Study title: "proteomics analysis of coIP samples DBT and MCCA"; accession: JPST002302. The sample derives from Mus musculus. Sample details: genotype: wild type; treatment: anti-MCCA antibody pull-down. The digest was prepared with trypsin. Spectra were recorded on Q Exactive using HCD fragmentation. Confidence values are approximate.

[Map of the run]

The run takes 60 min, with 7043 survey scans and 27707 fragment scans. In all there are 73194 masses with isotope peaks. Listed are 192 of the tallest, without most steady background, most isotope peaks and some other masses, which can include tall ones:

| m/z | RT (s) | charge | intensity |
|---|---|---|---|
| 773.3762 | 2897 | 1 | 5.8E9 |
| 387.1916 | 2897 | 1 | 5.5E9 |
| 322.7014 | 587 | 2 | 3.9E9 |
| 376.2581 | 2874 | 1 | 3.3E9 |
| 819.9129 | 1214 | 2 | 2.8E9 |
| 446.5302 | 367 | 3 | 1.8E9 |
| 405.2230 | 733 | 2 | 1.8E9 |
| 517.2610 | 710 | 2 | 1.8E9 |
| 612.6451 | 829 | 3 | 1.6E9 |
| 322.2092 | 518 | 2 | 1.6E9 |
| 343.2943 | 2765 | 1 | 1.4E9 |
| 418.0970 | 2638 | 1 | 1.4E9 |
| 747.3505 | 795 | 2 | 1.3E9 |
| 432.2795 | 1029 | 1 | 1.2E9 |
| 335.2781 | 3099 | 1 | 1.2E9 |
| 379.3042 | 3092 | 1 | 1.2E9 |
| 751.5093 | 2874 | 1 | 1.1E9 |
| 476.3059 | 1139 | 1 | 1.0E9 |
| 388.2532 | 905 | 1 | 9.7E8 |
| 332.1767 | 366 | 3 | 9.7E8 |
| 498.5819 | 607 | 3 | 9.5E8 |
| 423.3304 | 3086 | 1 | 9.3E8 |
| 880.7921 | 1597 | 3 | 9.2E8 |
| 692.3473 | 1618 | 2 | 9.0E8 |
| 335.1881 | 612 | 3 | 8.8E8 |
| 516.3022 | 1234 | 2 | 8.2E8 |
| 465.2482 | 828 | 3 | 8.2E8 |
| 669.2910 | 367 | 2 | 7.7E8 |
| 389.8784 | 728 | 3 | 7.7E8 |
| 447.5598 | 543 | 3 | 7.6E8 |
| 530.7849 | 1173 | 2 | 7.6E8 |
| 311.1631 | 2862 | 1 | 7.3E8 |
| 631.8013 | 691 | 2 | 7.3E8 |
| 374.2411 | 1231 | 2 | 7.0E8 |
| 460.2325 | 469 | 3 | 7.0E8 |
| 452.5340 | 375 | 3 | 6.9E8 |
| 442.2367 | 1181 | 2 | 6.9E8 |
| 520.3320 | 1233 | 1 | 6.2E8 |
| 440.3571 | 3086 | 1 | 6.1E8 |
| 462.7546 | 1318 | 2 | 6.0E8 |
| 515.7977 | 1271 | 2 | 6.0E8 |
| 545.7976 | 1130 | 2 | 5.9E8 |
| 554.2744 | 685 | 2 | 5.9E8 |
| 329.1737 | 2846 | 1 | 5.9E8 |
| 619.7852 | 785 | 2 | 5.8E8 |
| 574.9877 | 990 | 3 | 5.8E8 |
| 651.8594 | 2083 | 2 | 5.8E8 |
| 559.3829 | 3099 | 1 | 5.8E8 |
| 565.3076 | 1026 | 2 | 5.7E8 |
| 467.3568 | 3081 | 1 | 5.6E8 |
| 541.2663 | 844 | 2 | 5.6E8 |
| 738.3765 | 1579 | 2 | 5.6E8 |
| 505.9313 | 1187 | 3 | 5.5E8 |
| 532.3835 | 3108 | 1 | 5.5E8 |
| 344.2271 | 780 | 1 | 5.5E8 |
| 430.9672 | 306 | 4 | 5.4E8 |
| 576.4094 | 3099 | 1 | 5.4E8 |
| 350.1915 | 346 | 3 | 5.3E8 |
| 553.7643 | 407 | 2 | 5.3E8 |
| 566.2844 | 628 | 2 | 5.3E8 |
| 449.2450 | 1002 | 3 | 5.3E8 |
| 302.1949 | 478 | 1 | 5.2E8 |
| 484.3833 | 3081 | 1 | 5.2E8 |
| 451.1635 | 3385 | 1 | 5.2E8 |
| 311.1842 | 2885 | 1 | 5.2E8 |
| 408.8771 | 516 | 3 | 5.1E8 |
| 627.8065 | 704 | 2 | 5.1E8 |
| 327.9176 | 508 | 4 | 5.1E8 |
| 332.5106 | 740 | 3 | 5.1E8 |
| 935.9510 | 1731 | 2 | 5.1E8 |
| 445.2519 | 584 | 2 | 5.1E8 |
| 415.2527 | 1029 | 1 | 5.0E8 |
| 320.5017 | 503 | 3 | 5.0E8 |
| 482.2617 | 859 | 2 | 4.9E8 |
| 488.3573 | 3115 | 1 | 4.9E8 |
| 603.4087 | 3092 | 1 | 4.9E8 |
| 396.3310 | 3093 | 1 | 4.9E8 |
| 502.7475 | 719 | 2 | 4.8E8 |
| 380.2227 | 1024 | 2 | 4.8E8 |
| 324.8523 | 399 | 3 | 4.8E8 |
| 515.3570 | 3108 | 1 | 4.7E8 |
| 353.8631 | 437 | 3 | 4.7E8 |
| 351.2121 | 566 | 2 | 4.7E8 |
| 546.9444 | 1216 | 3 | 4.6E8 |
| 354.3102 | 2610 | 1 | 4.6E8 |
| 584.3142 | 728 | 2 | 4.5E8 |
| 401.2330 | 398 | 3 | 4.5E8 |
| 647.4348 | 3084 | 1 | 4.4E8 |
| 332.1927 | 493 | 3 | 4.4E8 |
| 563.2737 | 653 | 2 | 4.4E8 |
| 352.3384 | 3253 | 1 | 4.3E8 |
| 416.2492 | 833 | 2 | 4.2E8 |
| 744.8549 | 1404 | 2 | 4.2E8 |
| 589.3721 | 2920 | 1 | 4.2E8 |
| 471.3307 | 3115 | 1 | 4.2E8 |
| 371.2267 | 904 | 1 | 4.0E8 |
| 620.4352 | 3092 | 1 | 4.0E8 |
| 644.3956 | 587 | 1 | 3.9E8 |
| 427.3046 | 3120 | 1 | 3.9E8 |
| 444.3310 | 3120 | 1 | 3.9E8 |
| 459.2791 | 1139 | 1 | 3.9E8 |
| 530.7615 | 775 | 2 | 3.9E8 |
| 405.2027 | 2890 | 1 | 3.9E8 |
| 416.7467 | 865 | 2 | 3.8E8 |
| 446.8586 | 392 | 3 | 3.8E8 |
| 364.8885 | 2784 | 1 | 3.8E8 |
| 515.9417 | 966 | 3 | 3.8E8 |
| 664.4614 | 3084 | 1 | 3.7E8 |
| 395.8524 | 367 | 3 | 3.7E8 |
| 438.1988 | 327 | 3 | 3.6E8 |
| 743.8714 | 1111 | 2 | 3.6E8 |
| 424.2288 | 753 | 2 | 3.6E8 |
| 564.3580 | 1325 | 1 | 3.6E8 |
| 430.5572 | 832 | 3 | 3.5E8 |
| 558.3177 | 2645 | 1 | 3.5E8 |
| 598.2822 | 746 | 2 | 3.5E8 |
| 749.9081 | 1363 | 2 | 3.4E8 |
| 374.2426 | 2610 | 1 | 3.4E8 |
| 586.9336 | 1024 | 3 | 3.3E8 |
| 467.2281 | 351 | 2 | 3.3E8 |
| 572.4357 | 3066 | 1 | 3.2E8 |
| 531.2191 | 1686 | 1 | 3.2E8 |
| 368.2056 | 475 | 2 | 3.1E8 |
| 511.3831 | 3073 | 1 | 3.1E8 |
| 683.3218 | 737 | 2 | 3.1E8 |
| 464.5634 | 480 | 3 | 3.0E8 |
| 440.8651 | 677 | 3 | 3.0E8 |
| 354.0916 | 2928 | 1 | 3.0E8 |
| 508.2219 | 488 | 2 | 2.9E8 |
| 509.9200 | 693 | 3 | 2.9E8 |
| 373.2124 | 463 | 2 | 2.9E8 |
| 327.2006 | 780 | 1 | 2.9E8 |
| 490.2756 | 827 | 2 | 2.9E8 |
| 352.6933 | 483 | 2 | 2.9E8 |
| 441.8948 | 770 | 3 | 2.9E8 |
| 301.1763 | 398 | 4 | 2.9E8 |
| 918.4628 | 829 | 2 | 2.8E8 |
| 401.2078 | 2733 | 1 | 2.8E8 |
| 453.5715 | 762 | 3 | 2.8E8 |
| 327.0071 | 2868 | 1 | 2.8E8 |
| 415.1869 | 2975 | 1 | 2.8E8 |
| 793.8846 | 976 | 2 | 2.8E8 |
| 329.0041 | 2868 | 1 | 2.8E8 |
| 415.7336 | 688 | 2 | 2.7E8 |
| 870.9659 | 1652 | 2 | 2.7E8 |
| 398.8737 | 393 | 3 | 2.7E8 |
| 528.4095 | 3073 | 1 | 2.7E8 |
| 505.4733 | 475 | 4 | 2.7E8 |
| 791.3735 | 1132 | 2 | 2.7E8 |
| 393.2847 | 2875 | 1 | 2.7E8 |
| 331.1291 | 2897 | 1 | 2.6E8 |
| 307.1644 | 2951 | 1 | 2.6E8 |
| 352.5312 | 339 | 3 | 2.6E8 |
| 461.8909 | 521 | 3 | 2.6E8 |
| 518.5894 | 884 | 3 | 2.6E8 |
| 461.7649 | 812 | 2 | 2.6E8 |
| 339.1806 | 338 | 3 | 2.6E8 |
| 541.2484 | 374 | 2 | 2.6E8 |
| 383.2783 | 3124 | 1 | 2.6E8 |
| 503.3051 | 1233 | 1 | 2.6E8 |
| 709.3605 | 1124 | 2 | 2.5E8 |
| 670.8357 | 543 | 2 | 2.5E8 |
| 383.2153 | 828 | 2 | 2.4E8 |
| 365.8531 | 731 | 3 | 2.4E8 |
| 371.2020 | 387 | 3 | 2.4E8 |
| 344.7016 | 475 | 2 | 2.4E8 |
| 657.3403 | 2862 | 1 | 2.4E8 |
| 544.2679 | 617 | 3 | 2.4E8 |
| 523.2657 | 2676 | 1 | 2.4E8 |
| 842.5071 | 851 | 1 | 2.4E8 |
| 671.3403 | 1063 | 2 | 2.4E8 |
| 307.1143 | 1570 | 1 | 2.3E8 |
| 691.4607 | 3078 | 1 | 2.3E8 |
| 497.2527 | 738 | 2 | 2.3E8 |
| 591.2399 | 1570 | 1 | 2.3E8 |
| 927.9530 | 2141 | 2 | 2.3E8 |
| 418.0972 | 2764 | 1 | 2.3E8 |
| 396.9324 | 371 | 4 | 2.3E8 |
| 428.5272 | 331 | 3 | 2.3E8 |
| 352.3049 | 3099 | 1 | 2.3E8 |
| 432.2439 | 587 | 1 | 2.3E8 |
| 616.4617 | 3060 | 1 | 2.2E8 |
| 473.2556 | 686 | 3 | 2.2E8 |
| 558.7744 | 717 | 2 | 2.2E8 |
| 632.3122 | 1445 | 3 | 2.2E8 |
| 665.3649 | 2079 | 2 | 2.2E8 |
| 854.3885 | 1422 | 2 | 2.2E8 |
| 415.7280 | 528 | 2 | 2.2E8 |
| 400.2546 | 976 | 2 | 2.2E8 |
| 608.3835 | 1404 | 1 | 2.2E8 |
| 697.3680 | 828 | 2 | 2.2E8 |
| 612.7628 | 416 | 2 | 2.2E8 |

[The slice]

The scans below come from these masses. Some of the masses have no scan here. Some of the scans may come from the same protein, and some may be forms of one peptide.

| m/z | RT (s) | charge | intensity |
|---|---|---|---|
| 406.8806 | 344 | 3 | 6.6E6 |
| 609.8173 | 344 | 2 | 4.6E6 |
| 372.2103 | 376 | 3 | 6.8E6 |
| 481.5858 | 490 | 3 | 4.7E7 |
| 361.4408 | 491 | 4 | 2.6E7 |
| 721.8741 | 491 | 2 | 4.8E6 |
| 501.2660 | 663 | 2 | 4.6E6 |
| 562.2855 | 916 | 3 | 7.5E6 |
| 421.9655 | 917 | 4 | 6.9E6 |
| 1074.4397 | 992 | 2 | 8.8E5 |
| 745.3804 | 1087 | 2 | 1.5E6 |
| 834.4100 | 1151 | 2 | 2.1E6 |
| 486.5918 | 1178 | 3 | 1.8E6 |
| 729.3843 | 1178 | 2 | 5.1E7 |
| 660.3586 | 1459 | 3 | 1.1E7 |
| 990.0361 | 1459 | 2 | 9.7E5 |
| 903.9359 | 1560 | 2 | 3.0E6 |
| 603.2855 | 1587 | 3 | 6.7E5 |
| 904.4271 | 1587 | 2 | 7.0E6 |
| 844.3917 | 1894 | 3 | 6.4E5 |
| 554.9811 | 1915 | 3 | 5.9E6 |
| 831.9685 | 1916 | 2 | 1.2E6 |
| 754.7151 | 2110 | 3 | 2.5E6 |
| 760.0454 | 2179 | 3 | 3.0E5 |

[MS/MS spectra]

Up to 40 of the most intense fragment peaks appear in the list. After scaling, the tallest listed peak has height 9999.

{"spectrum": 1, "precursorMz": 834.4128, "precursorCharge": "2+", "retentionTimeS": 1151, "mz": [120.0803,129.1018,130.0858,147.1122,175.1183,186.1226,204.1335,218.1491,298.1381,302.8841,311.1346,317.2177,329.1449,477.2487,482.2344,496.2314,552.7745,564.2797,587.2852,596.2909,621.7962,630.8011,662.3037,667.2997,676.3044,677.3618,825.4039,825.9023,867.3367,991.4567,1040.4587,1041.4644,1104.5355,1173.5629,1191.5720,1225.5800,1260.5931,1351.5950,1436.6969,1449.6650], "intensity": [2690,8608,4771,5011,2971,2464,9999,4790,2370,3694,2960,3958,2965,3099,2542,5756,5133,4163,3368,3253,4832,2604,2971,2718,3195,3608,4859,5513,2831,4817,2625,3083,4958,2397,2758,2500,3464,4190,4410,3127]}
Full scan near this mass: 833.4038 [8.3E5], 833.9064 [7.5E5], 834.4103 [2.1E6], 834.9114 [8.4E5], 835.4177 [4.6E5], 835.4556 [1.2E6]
Match: [-17.0265]-QASHREEGILSC[+57.0215]IGK - fairly high
Identified fragments:
y1-H2O	129.1018
y1-NH3	130.0858
y1	147.1122
y2-H2O	186.1226
y2	204.1335
y3	317.2177
y4	477.2487
b9^2	496.2314
b10^2	552.7745
y5	564.2797
b11-H2O^2	587.2852
b11^2	596.2909
b12-H2O^2	667.2997
b12^2	676.3044
y6	677.3618
precursor-H2O^2	825.4039
precursor-NH3^2	825.9023
b9	991.4567
b10	1104.5355
b11-H2O	1173.5629
b11	1191.5720
b12	1351.5950

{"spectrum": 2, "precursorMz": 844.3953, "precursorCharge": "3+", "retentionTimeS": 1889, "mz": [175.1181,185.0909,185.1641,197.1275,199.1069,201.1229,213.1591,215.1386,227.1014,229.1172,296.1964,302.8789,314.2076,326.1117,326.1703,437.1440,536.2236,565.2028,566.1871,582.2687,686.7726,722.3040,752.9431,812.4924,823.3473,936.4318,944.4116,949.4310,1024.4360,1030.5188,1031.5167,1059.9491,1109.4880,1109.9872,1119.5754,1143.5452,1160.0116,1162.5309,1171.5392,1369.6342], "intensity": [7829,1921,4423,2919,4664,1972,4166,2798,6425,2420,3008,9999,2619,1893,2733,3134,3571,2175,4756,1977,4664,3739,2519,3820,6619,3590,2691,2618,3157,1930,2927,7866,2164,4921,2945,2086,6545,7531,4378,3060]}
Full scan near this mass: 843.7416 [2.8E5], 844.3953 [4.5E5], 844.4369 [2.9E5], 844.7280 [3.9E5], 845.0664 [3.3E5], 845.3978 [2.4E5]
Match: VLTVAC[+57.0215]AFTGEPTPEITWSC[+57.0215]GGR with a sodium ion in place of a proton (+21.982 Da); the site is not settled - fairly high
Identified fragments:
y1	175.1181
a2	185.1641
int(LT-H2O)	197.1275
int(PT)	199.1069
int(TV)	201.1229
b2	213.1591
int(LT)	215.1386
int(PE)	227.1014
b3-H2O	296.1964
b3	314.2076
y5	536.2236
y6	722.3040
y7	823.3473
y8	936.4318
y17^2	944.4116
y18^2	1024.4360
y19^2	1059.9491
y20^2	1109.4880
y20^2 isotope	1109.9872
a11	1143.5452
y21^2	1160.0116
y10	1162.5309
b11	1171.5392
b13	1369.6342

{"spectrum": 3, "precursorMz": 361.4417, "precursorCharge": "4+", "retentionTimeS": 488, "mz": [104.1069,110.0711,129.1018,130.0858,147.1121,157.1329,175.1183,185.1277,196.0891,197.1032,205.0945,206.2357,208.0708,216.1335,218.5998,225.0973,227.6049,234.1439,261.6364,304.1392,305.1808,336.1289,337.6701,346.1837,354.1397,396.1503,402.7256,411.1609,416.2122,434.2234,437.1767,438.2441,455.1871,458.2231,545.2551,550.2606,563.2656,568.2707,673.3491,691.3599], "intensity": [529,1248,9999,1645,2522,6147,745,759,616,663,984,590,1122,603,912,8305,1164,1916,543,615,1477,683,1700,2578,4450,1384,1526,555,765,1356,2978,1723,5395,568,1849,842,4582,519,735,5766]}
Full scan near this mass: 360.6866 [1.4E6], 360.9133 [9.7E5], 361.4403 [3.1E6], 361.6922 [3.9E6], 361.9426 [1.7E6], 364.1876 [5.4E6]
Match: SHETLAIKEEASK - high
Identified fragments:
imm H	110.0711
y1-H2O	129.1018
y1-NH3	130.0858
y1	147.1121
int(LA-CO)	157.1329
int(LA)	185.1277
a2	197.1032
y2-H2O	216.1335
b2	225.0973
y2	234.1439
y3	305.1808
b3-H2O	336.1289
y6-NH3^2	337.6701
y6^2	346.1837
b3	354.1397
y7^2	402.7256
y4-H2O	416.2122
y4	434.2234
b4-H2O	437.1767
y8^2	438.2441
b4	455.1871
int(KEEA)	458.2231
y5-H2O	545.2551
b5-H2O	550.2606
y5	563.2656
b5	568.2707
y6-H2O	673.3491
y6	691.3599

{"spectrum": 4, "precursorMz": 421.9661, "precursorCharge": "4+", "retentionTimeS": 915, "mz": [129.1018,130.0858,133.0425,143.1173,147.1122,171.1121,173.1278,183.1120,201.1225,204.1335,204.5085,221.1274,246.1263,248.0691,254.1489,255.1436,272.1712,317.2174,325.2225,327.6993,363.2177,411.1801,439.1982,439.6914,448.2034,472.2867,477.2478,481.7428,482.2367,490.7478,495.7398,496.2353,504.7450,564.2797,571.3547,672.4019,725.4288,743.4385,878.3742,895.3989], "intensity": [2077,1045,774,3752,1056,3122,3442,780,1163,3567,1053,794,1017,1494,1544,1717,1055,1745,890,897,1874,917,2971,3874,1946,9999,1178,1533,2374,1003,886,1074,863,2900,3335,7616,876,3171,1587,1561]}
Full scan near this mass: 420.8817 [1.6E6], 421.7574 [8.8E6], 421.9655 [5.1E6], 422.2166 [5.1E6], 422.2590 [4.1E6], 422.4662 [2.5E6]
Relative to scan 1, the neutral mass is about 17.02 Da heavier. The peaks in common include that scan's y1, y2, y3, y4 and y5. Moved by the same mass, divided by the ion's charge: scan 1's b9^2 to 504.7450.
Match: QASHREEGILSC[+57.0215]IGK - high
Identified fragments:
y1-H2O	129.1018
y1-NH3	130.0858
imm C(cam)	133.0425
y1	147.1122
y2	204.1335
y3	317.2174
b7-NH3^2	411.1801
b8-H2O^2	439.1982
b8-NH3^2	439.6914
b8^2	448.2034
y4	477.2478
b9-H2O^2	495.7398
b9-NH3^2	496.2353
b9^2	504.7450
y5	564.2797
b8-NH3	878.3742
b8	895.3989

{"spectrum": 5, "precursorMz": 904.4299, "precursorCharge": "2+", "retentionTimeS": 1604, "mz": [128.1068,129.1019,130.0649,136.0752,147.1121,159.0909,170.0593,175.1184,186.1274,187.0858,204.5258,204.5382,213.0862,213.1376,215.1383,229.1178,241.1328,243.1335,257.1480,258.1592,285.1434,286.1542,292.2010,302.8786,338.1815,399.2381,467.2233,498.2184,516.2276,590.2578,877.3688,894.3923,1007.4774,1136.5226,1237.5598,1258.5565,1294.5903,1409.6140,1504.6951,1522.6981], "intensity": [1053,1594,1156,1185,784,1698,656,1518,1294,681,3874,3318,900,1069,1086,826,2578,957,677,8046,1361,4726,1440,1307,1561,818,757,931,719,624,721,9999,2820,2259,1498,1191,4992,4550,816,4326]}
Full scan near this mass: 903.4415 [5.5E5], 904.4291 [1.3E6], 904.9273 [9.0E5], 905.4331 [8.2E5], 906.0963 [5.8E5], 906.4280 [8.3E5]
Match: WVLN[+0.9840]GTELPNSEEYR - high
Identified fragments:
imm Y	136.0752
imm W	159.0909
y1	175.1184
int(EL-CO)	215.1383
int(LN[+0.9840])	229.1178
int(EL)	243.1335
a2	258.1592
b2	286.1542
y2	338.1815
b3	399.2381
y3	467.2233
y7-NH3	877.3688
y7	894.3923
y8	1007.4774
y9	1136.5226
y10	1237.5598
y11	1294.5903
y12	1409.6140
y13-H2O	1504.6951
y13	1522.6981

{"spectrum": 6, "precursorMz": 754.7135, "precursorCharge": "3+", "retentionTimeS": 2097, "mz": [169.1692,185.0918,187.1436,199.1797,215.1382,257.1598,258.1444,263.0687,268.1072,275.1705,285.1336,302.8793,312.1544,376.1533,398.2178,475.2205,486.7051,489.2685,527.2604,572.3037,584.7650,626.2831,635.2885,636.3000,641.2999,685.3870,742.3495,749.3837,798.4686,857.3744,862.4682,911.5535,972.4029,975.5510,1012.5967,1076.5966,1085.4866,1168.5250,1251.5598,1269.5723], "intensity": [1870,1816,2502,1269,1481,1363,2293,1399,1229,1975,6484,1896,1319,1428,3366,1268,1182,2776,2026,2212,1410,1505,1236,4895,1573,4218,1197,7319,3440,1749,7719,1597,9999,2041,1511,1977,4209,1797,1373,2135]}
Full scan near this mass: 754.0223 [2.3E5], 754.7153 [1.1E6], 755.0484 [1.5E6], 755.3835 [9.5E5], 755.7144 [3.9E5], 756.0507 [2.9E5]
Match: FHIENTDDLTTLIIM[+15.9949]DVQK - high
Identified fragments:
int(LT-CO)	187.1436
int(LT)	215.1382
y2-H2O	257.1598
y2-NH3	258.1444
int(M[+15.9949]D)	263.0687
y2	275.1705
b2	285.1336
int(IM[+15.9949]D)	376.1533
b3	398.2178
int(IM[+15.9949]DV)	475.2205
b8^2	486.7051
y4	489.2685
b4	527.2604
y5-CH4SO	572.3037
b10-H2O^2	584.7650
b11-H2O^2	635.2885
y5	636.3000
b5	641.2999
y6-CH4SO	685.3870
b6	742.3495
y6	749.3837
y7-CH4SO	798.4686
b7	857.3744
y7	862.4682
y8-CH4SO	911.5535
b8	972.4029
y8	975.5510
y9-CH4SO	1012.5967
y9	1076.5966
b9	1085.4866
b10-H2O	1168.5250
b11-H2O	1269.5723

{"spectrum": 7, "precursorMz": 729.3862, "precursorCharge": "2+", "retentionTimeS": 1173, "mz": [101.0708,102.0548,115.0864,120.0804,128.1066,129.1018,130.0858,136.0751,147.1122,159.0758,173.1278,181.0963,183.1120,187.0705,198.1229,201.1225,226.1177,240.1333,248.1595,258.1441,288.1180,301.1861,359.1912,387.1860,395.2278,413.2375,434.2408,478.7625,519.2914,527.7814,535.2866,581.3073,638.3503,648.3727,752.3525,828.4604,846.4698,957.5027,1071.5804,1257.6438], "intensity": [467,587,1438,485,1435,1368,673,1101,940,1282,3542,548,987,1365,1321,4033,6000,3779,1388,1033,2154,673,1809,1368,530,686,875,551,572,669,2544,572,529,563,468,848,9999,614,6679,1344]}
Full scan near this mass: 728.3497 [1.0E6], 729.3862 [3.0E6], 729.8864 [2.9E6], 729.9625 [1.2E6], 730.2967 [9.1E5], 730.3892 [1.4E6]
Match: VTGEPQPTITWTK - high
Identified fragments:
imm Q	101.0708
imm E	102.0548
y1-H2O	129.1018
y1-NH3	130.0858
y1	147.1122
int(TG)	159.0758
a2	173.1278
b2-H2O	183.1120
int(GE)	187.0705
int(PQ-CO)	198.1229
b2	201.1225
int(PQ)	226.1177
b3-H2O	240.1333
y2	248.1595
b3	258.1441
int(TGE)	288.1180
a4	359.1912
b4	387.1860
int(PTIT)	413.2375
y3	434.2408
y8-H2O^2	478.7625
y9-NH3^2	527.7814
y4	535.2866
int(PQPTIT)	638.3503
y5	648.3727
y7-H2O	828.4604
y7	846.4698
y8-NH3	957.5027
y9	1071.5804
y11	1257.6438

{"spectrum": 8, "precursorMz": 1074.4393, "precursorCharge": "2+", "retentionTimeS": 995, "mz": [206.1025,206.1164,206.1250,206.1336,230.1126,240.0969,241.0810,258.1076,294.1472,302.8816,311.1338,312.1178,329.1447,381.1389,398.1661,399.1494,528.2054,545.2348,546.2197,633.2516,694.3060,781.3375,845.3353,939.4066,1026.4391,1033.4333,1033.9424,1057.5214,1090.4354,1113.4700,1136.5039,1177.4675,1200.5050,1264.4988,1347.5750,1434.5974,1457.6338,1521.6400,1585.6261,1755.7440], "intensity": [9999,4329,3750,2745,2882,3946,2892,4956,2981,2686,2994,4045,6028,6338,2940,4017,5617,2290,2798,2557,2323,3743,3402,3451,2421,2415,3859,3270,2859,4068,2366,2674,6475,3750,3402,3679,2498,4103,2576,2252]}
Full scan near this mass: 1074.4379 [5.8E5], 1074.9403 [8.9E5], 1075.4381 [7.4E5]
Match: QEASFSSFSSSSASSM[+15.9949]TEM[+15.9949]K - fairly high
Identified fragments:
a2	230.1126
b2-H2O	240.0969
b2-NH3	241.0810
b2	258.1076
y2	294.1472
b3-H2O	311.1338
b3-NH3	312.1178
b3	329.1447
b4-H2O	398.1661
b4-NH3	399.1494
b5-H2O	545.2348
b5-NH3	546.2197
b6-NH3	633.2516
y6-CH4SO	694.3060
y7-CH4SO	781.3375
y7	845.3353
y9-CH4SO	939.4066
y10-CH4SO	1026.4391
y10	1090.4354
y11-CH4SO	1113.4700
y11	1177.4675
y12-CH4SO	1200.5050
y12	1264.4988
y13-CH4SO	1347.5750
y14-CH4SO	1434.5974
y15-CH4SO	1521.6400
y15	1585.6261

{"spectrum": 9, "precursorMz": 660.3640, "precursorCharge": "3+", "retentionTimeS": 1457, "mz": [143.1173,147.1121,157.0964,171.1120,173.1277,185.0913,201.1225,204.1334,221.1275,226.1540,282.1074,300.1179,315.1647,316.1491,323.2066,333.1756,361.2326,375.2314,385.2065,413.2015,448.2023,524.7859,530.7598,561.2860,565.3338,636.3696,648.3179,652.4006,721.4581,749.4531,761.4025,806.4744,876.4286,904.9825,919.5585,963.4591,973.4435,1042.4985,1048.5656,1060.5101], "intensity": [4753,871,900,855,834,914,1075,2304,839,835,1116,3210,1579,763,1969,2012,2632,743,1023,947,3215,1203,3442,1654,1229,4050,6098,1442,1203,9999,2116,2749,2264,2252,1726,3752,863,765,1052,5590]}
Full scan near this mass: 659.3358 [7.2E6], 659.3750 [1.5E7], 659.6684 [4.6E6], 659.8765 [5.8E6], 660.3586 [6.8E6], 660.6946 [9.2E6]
Match: GIPPKIEALPSDISIDEGK - fairly high
Identified fragments:
a2	143.1173
y1	147.1121
int(PS-CO)	157.0964
b2	171.1120
int(IS-CO)	173.1277
int(PS)	185.0913
int(IS)	201.1225
y2	204.1334
int(PK)	226.1540
int(PSD-H2O)	282.1074
int(PSD)	300.1179
y3-H2O	315.1647
y3-NH3	316.1491
int(PPK)	323.2066
y3	333.1756
int(LPSD)	413.2015
y4	448.2023
y10^2	530.7598
y5	561.2860
int(PPKIE)	565.3338
int(PPKIEA)	636.3696
y6	648.3179
int(PKIEAL)	652.4006
y7	761.4025
b8	806.4744
y8	876.4286
y17^2	904.9825
b9	919.5585
y9	963.4591
y10-H2O	1042.4985
y10	1060.5101

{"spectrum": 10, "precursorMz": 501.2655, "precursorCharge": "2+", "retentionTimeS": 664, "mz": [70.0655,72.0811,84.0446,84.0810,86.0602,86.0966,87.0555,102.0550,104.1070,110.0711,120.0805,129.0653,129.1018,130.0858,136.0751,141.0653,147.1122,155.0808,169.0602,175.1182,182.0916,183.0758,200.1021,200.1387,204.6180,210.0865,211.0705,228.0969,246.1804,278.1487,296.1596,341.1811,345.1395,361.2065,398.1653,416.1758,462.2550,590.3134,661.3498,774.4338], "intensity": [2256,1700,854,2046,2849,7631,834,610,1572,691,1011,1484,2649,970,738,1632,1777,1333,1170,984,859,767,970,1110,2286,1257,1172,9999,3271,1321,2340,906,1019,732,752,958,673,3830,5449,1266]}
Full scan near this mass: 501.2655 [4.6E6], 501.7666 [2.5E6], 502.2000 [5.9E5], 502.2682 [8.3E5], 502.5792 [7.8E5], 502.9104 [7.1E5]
Match: [+42.0106]-ANIAGATDVK - medium
Identified fragments:
imm V	72.0811
imm K-NH3	84.0810
a1	86.0602
imm L/I	86.0966
imm N	87.0555
int(AG)	129.0653
y1-H2O	129.1018
y1-NH3	130.0858
y1	147.1122
a2	200.1021
b2-H2O	210.0865
b2-NH3	211.0705
b2	228.0969
y2	246.1804
b3	341.1811
int(GATD)	345.1395
y3	361.2065
y4	462.2550
y6	590.3134
y7	661.3498
y8	774.4338

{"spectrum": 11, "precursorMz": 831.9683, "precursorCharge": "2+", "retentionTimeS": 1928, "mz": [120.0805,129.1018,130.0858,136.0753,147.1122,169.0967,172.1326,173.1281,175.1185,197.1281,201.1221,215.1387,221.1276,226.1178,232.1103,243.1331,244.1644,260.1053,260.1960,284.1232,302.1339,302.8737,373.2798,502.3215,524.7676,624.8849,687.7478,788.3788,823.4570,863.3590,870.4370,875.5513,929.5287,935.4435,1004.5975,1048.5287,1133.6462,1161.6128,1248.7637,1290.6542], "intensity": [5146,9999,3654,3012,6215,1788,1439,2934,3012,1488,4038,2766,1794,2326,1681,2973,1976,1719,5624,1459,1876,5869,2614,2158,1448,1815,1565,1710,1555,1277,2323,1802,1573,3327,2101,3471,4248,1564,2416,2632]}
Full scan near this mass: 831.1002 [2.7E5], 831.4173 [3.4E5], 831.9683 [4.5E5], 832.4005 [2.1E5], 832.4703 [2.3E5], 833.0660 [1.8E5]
Match: LSSNKEEFILEILK - high
Identified fragments:
imm F	120.0805
y1-H2O	129.1018
y1-NH3	130.0858
y1	147.1122
a2	173.1281
b2	201.1221
int(LE-CO)	215.1387
int(LE)	243.1331
y2	260.1960
y3	373.2798
y4	502.3215
b9^2	524.7676
b7	788.3788
precursor-NH3^2	823.4570
y7	875.5513
b8	935.4435
y8	1004.5975
b9	1048.5287
y9	1133.6462
b10	1161.6128
b11	1290.6542

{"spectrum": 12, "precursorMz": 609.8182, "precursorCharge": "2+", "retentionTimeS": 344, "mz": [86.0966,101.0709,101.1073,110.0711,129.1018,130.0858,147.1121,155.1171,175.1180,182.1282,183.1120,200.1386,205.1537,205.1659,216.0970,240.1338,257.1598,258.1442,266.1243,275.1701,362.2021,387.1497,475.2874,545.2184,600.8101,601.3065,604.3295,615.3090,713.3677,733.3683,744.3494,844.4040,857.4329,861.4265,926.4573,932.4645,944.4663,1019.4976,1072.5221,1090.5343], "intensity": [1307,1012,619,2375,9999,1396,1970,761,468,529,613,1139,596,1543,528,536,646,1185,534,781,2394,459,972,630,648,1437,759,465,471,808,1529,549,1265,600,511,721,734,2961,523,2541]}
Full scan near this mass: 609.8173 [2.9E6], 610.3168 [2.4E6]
Match: KASAQEEISQK - high
Identified fragments:
imm L/I	86.0966
imm Q	101.0709
a1	101.1073
y1-H2O	129.1018
y1-NH3	130.0858
y1	147.1121
b2-H2O	182.1282
b2-NH3	183.1120
b2	200.1386
int(SQ)	216.0970
y2-H2O	257.1598
y2-NH3	258.1442
y2	275.1701
y3	362.2021
int(QEE)	387.1497
y4	475.2874
precursor-H2O^2	600.8101
precursor-NH3^2	601.3065
y5	604.3295
b6	615.3090
y6	733.3683
b7	744.3494
y7-NH3	844.4040
b8	857.4329
y7	861.4265
b9-H2O	926.4573
y8	932.4645
b9	944.4663
y9	1019.4976
b10	1072.5221
y10	1090.5343

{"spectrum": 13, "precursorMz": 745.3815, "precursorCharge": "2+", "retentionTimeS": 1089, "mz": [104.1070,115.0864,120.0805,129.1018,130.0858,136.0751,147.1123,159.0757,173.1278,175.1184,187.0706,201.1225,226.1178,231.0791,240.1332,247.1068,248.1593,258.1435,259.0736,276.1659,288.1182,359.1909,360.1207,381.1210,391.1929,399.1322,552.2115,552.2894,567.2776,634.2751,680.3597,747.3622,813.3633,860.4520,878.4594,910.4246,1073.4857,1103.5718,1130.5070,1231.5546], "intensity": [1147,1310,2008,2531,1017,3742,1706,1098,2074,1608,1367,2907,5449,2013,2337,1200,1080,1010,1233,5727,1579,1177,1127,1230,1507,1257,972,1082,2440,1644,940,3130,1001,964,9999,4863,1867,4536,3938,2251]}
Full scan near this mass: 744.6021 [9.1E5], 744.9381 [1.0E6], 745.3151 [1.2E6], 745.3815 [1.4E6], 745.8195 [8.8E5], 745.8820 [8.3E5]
Relative to scan 7, the neutral mass is about 31.99 Da heavier. Shared peaks include scan 7's b2, b3, y1 and y2. Shifted by that mass: that scan's y4 to 567.2776, y5 to 680.3597, y7 to 878.4594, y9 to 1103.5718.
Match: VTGEPQPTITW[+31.9898]TK - fairly high
Identified fragments:
y1-H2O	129.1018
y1-NH3	130.0858
y1	147.1123
a2	173.1278
b2	201.1225
b3-H2O	240.1332
y2	248.1593
b3	258.1435
int(TGE)	288.1182
y9^2	552.2894
y4	567.2776
y5	680.3597
y7-H2O	860.4520
y7	878.4594
y9	1103.5718

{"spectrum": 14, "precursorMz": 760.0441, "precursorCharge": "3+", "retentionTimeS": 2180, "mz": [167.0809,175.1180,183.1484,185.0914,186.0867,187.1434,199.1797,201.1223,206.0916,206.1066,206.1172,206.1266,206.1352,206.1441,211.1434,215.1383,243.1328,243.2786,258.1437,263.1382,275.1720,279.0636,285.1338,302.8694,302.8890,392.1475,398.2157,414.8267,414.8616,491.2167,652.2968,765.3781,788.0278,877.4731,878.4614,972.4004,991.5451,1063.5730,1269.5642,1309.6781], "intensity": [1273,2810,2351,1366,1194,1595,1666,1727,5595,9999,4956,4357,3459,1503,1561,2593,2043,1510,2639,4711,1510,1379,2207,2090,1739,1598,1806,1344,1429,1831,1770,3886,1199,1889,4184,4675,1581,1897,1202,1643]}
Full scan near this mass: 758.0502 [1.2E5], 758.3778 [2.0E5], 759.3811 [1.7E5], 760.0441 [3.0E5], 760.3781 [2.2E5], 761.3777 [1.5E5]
Match: FHIENTDDLTTLIIM[+31.9898]DVQK - low
Identified fragments:
y2-NH3	258.1437
y2	275.1720
b2	285.1338
int(IM[+31.9898]D)	392.1475
b3	398.2157
int(IM[+31.9898]DV)	491.2167
y5	652.2968
y6	765.3781
y7	878.4614
b8	972.4004
y8	991.5451
b11-H2O	1269.5642

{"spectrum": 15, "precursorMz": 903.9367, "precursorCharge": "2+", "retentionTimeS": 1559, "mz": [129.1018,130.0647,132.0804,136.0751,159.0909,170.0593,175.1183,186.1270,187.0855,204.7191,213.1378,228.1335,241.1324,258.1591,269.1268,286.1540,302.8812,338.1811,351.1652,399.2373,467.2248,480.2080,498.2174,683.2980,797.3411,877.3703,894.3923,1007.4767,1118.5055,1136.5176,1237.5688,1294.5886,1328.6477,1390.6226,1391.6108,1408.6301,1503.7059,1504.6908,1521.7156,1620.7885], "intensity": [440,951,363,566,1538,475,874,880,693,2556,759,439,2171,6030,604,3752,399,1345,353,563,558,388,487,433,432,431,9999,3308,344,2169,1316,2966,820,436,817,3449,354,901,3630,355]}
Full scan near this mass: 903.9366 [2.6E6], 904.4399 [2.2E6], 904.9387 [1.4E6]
Against scan 5, this peptide measures about 0.99 Da lighter. Shared peaks include that scan's y1, y2, y3, y7, y8, y9, y10 and y11. Shifted by that mass: scan 5's y12 to 1408.6301, y13 to 1521.7156.
Match: WVLNGTELPNSEEYR - high
Identified fragments:
imm Y	136.0751
imm W	159.0909
y1	175.1183
int(LN)	228.1335
a2	258.1591
b2	286.1540
y2	338.1811
b3	399.2373
y3	467.2248
y5	683.2980
y6	797.3411
y7-NH3	877.3703
y7	894.3923
y8	1007.4767
y9-H2O	1118.5055
y9	1136.5176
y10	1237.5688
y11	1294.5886
y12-H2O	1390.6226
y12-NH3	1391.6108
y12	1408.6301
y13-H2O	1503.7059
y13-NH3	1504.6908
y13	1521.7156
y14	1620.7885

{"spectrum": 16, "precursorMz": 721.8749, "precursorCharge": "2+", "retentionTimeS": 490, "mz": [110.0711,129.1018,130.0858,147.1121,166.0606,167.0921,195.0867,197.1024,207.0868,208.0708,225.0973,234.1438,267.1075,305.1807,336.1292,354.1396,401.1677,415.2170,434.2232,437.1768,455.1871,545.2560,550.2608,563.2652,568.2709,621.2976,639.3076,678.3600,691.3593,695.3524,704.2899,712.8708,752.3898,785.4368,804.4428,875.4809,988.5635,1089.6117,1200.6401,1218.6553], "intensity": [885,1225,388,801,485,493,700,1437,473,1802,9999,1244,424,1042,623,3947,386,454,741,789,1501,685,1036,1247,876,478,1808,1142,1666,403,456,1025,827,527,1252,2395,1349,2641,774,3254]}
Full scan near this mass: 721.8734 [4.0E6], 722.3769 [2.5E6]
The same neutral mass as scan 3, in a different charge state and at about the same time. Shared peaks include scan 3's b4, b5, y1, y2, y3, y4, y5 and y6.
Match: SHETLAIKEEASK - high
Identified fragments:
imm H	110.0711
y1-H2O	129.1018
y1-NH3	130.0858
y1	147.1121
a2	197.1024
b2-H2O	207.0868
b2	225.0973
y2	234.1438
int(HE)	267.1075
y3	305.1807
b3-H2O	336.1292
b3	354.1396
int(ETLA)	415.2170
y4	434.2232
b4-H2O	437.1768
b4	455.1871
y5-H2O	545.2560
b5-H2O	550.2608
y5	563.2652
b5	568.2709
b6-H2O	621.2976
b6	639.3076
y12^2	678.3600
y6	691.3593
precursor-H2O^2	712.8708
b7	752.3898
y7	804.4428
y8	875.4809
y9	988.5635
y10	1089.6117
y11-H2O	1200.6401
y11	1218.6553

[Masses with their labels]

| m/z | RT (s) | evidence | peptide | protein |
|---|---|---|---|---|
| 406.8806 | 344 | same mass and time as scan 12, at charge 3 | KASAQEEISQK | Ttn |
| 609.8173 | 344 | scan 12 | KASAQEEISQK | Ttn |
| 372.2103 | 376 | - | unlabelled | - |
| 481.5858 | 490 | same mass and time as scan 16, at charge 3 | SHETLAIKEEASK | Ttn |
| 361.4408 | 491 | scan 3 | SHETLAIKEEASK | Ttn |
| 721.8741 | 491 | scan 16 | SHETLAIKEEASK | Ttn |
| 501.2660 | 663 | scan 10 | [+42.0106]-ANIAGATDVK (uncertain) | Ttn, if the peptide is right |
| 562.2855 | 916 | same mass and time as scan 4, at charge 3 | QASHREEGILSC[+57.0215]IGK | Ttn |
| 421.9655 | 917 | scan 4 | QASHREEGILSC[+57.0215]IGK | Ttn |
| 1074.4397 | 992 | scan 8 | QEASFSSFSSSSASSM[+15.9949]TEM[+15.9949]K | Ttn |
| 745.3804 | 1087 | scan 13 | VTGEPQPTITW[+31.9898]TK | Ttn |
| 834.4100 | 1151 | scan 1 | [-17.0265]-QASHREEGILSC[+57.0215]IGK | Ttn |
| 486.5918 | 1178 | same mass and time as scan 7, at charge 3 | VTGEPQPTITWTK | Ttn |
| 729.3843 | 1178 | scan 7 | VTGEPQPTITWTK | Ttn |
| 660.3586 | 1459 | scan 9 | GIPPKIEALPSDISIDEGK | Ttn |
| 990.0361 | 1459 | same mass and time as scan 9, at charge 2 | GIPPKIEALPSDISIDEGK | Ttn |
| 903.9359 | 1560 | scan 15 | WVLNGTELPNSEEYR | Ttn |
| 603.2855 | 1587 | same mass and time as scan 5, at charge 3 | WVLN[+0.9840]GTELPNSEEYR | Ttn |
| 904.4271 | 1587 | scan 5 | WVLN[+0.9840]GTELPNSEEYR | Ttn |
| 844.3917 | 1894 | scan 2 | VLTVAC[+57.0215]AFTGEPTPEITWSC[+57.0215]GGR, carrying a sodium ion in place of a proton (+21.982 Da) at an undetermined site | Ttn |
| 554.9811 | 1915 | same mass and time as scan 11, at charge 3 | LSSNKEEFILEILK | Ttn |
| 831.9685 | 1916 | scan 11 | LSSNKEEFILEILK | Ttn |
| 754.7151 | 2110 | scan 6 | FHIENTDDLTTLIIM[+15.9949]DVQK | Ttn |
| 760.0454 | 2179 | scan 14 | FHIENTDDLTTLIIM[+31.9898]DVQK (only a guess) | Ttn, if the peptide is right |

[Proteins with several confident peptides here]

- Scans 1, 2, 3, 4, 5, 6, 7, 8, 9, 11, 12, 13, 15 and 16: 10 peptides of Titin (Ttn, A2ASS6). These scans cover residues 34664-34676, 34689-34702, 34754-34764, 34778-34790, 34859-34873, 34887-34901, 35049-35068, 35115-35156 and 35167-35185 of its 35213 residues. Scans 10 and 14 may belong here too.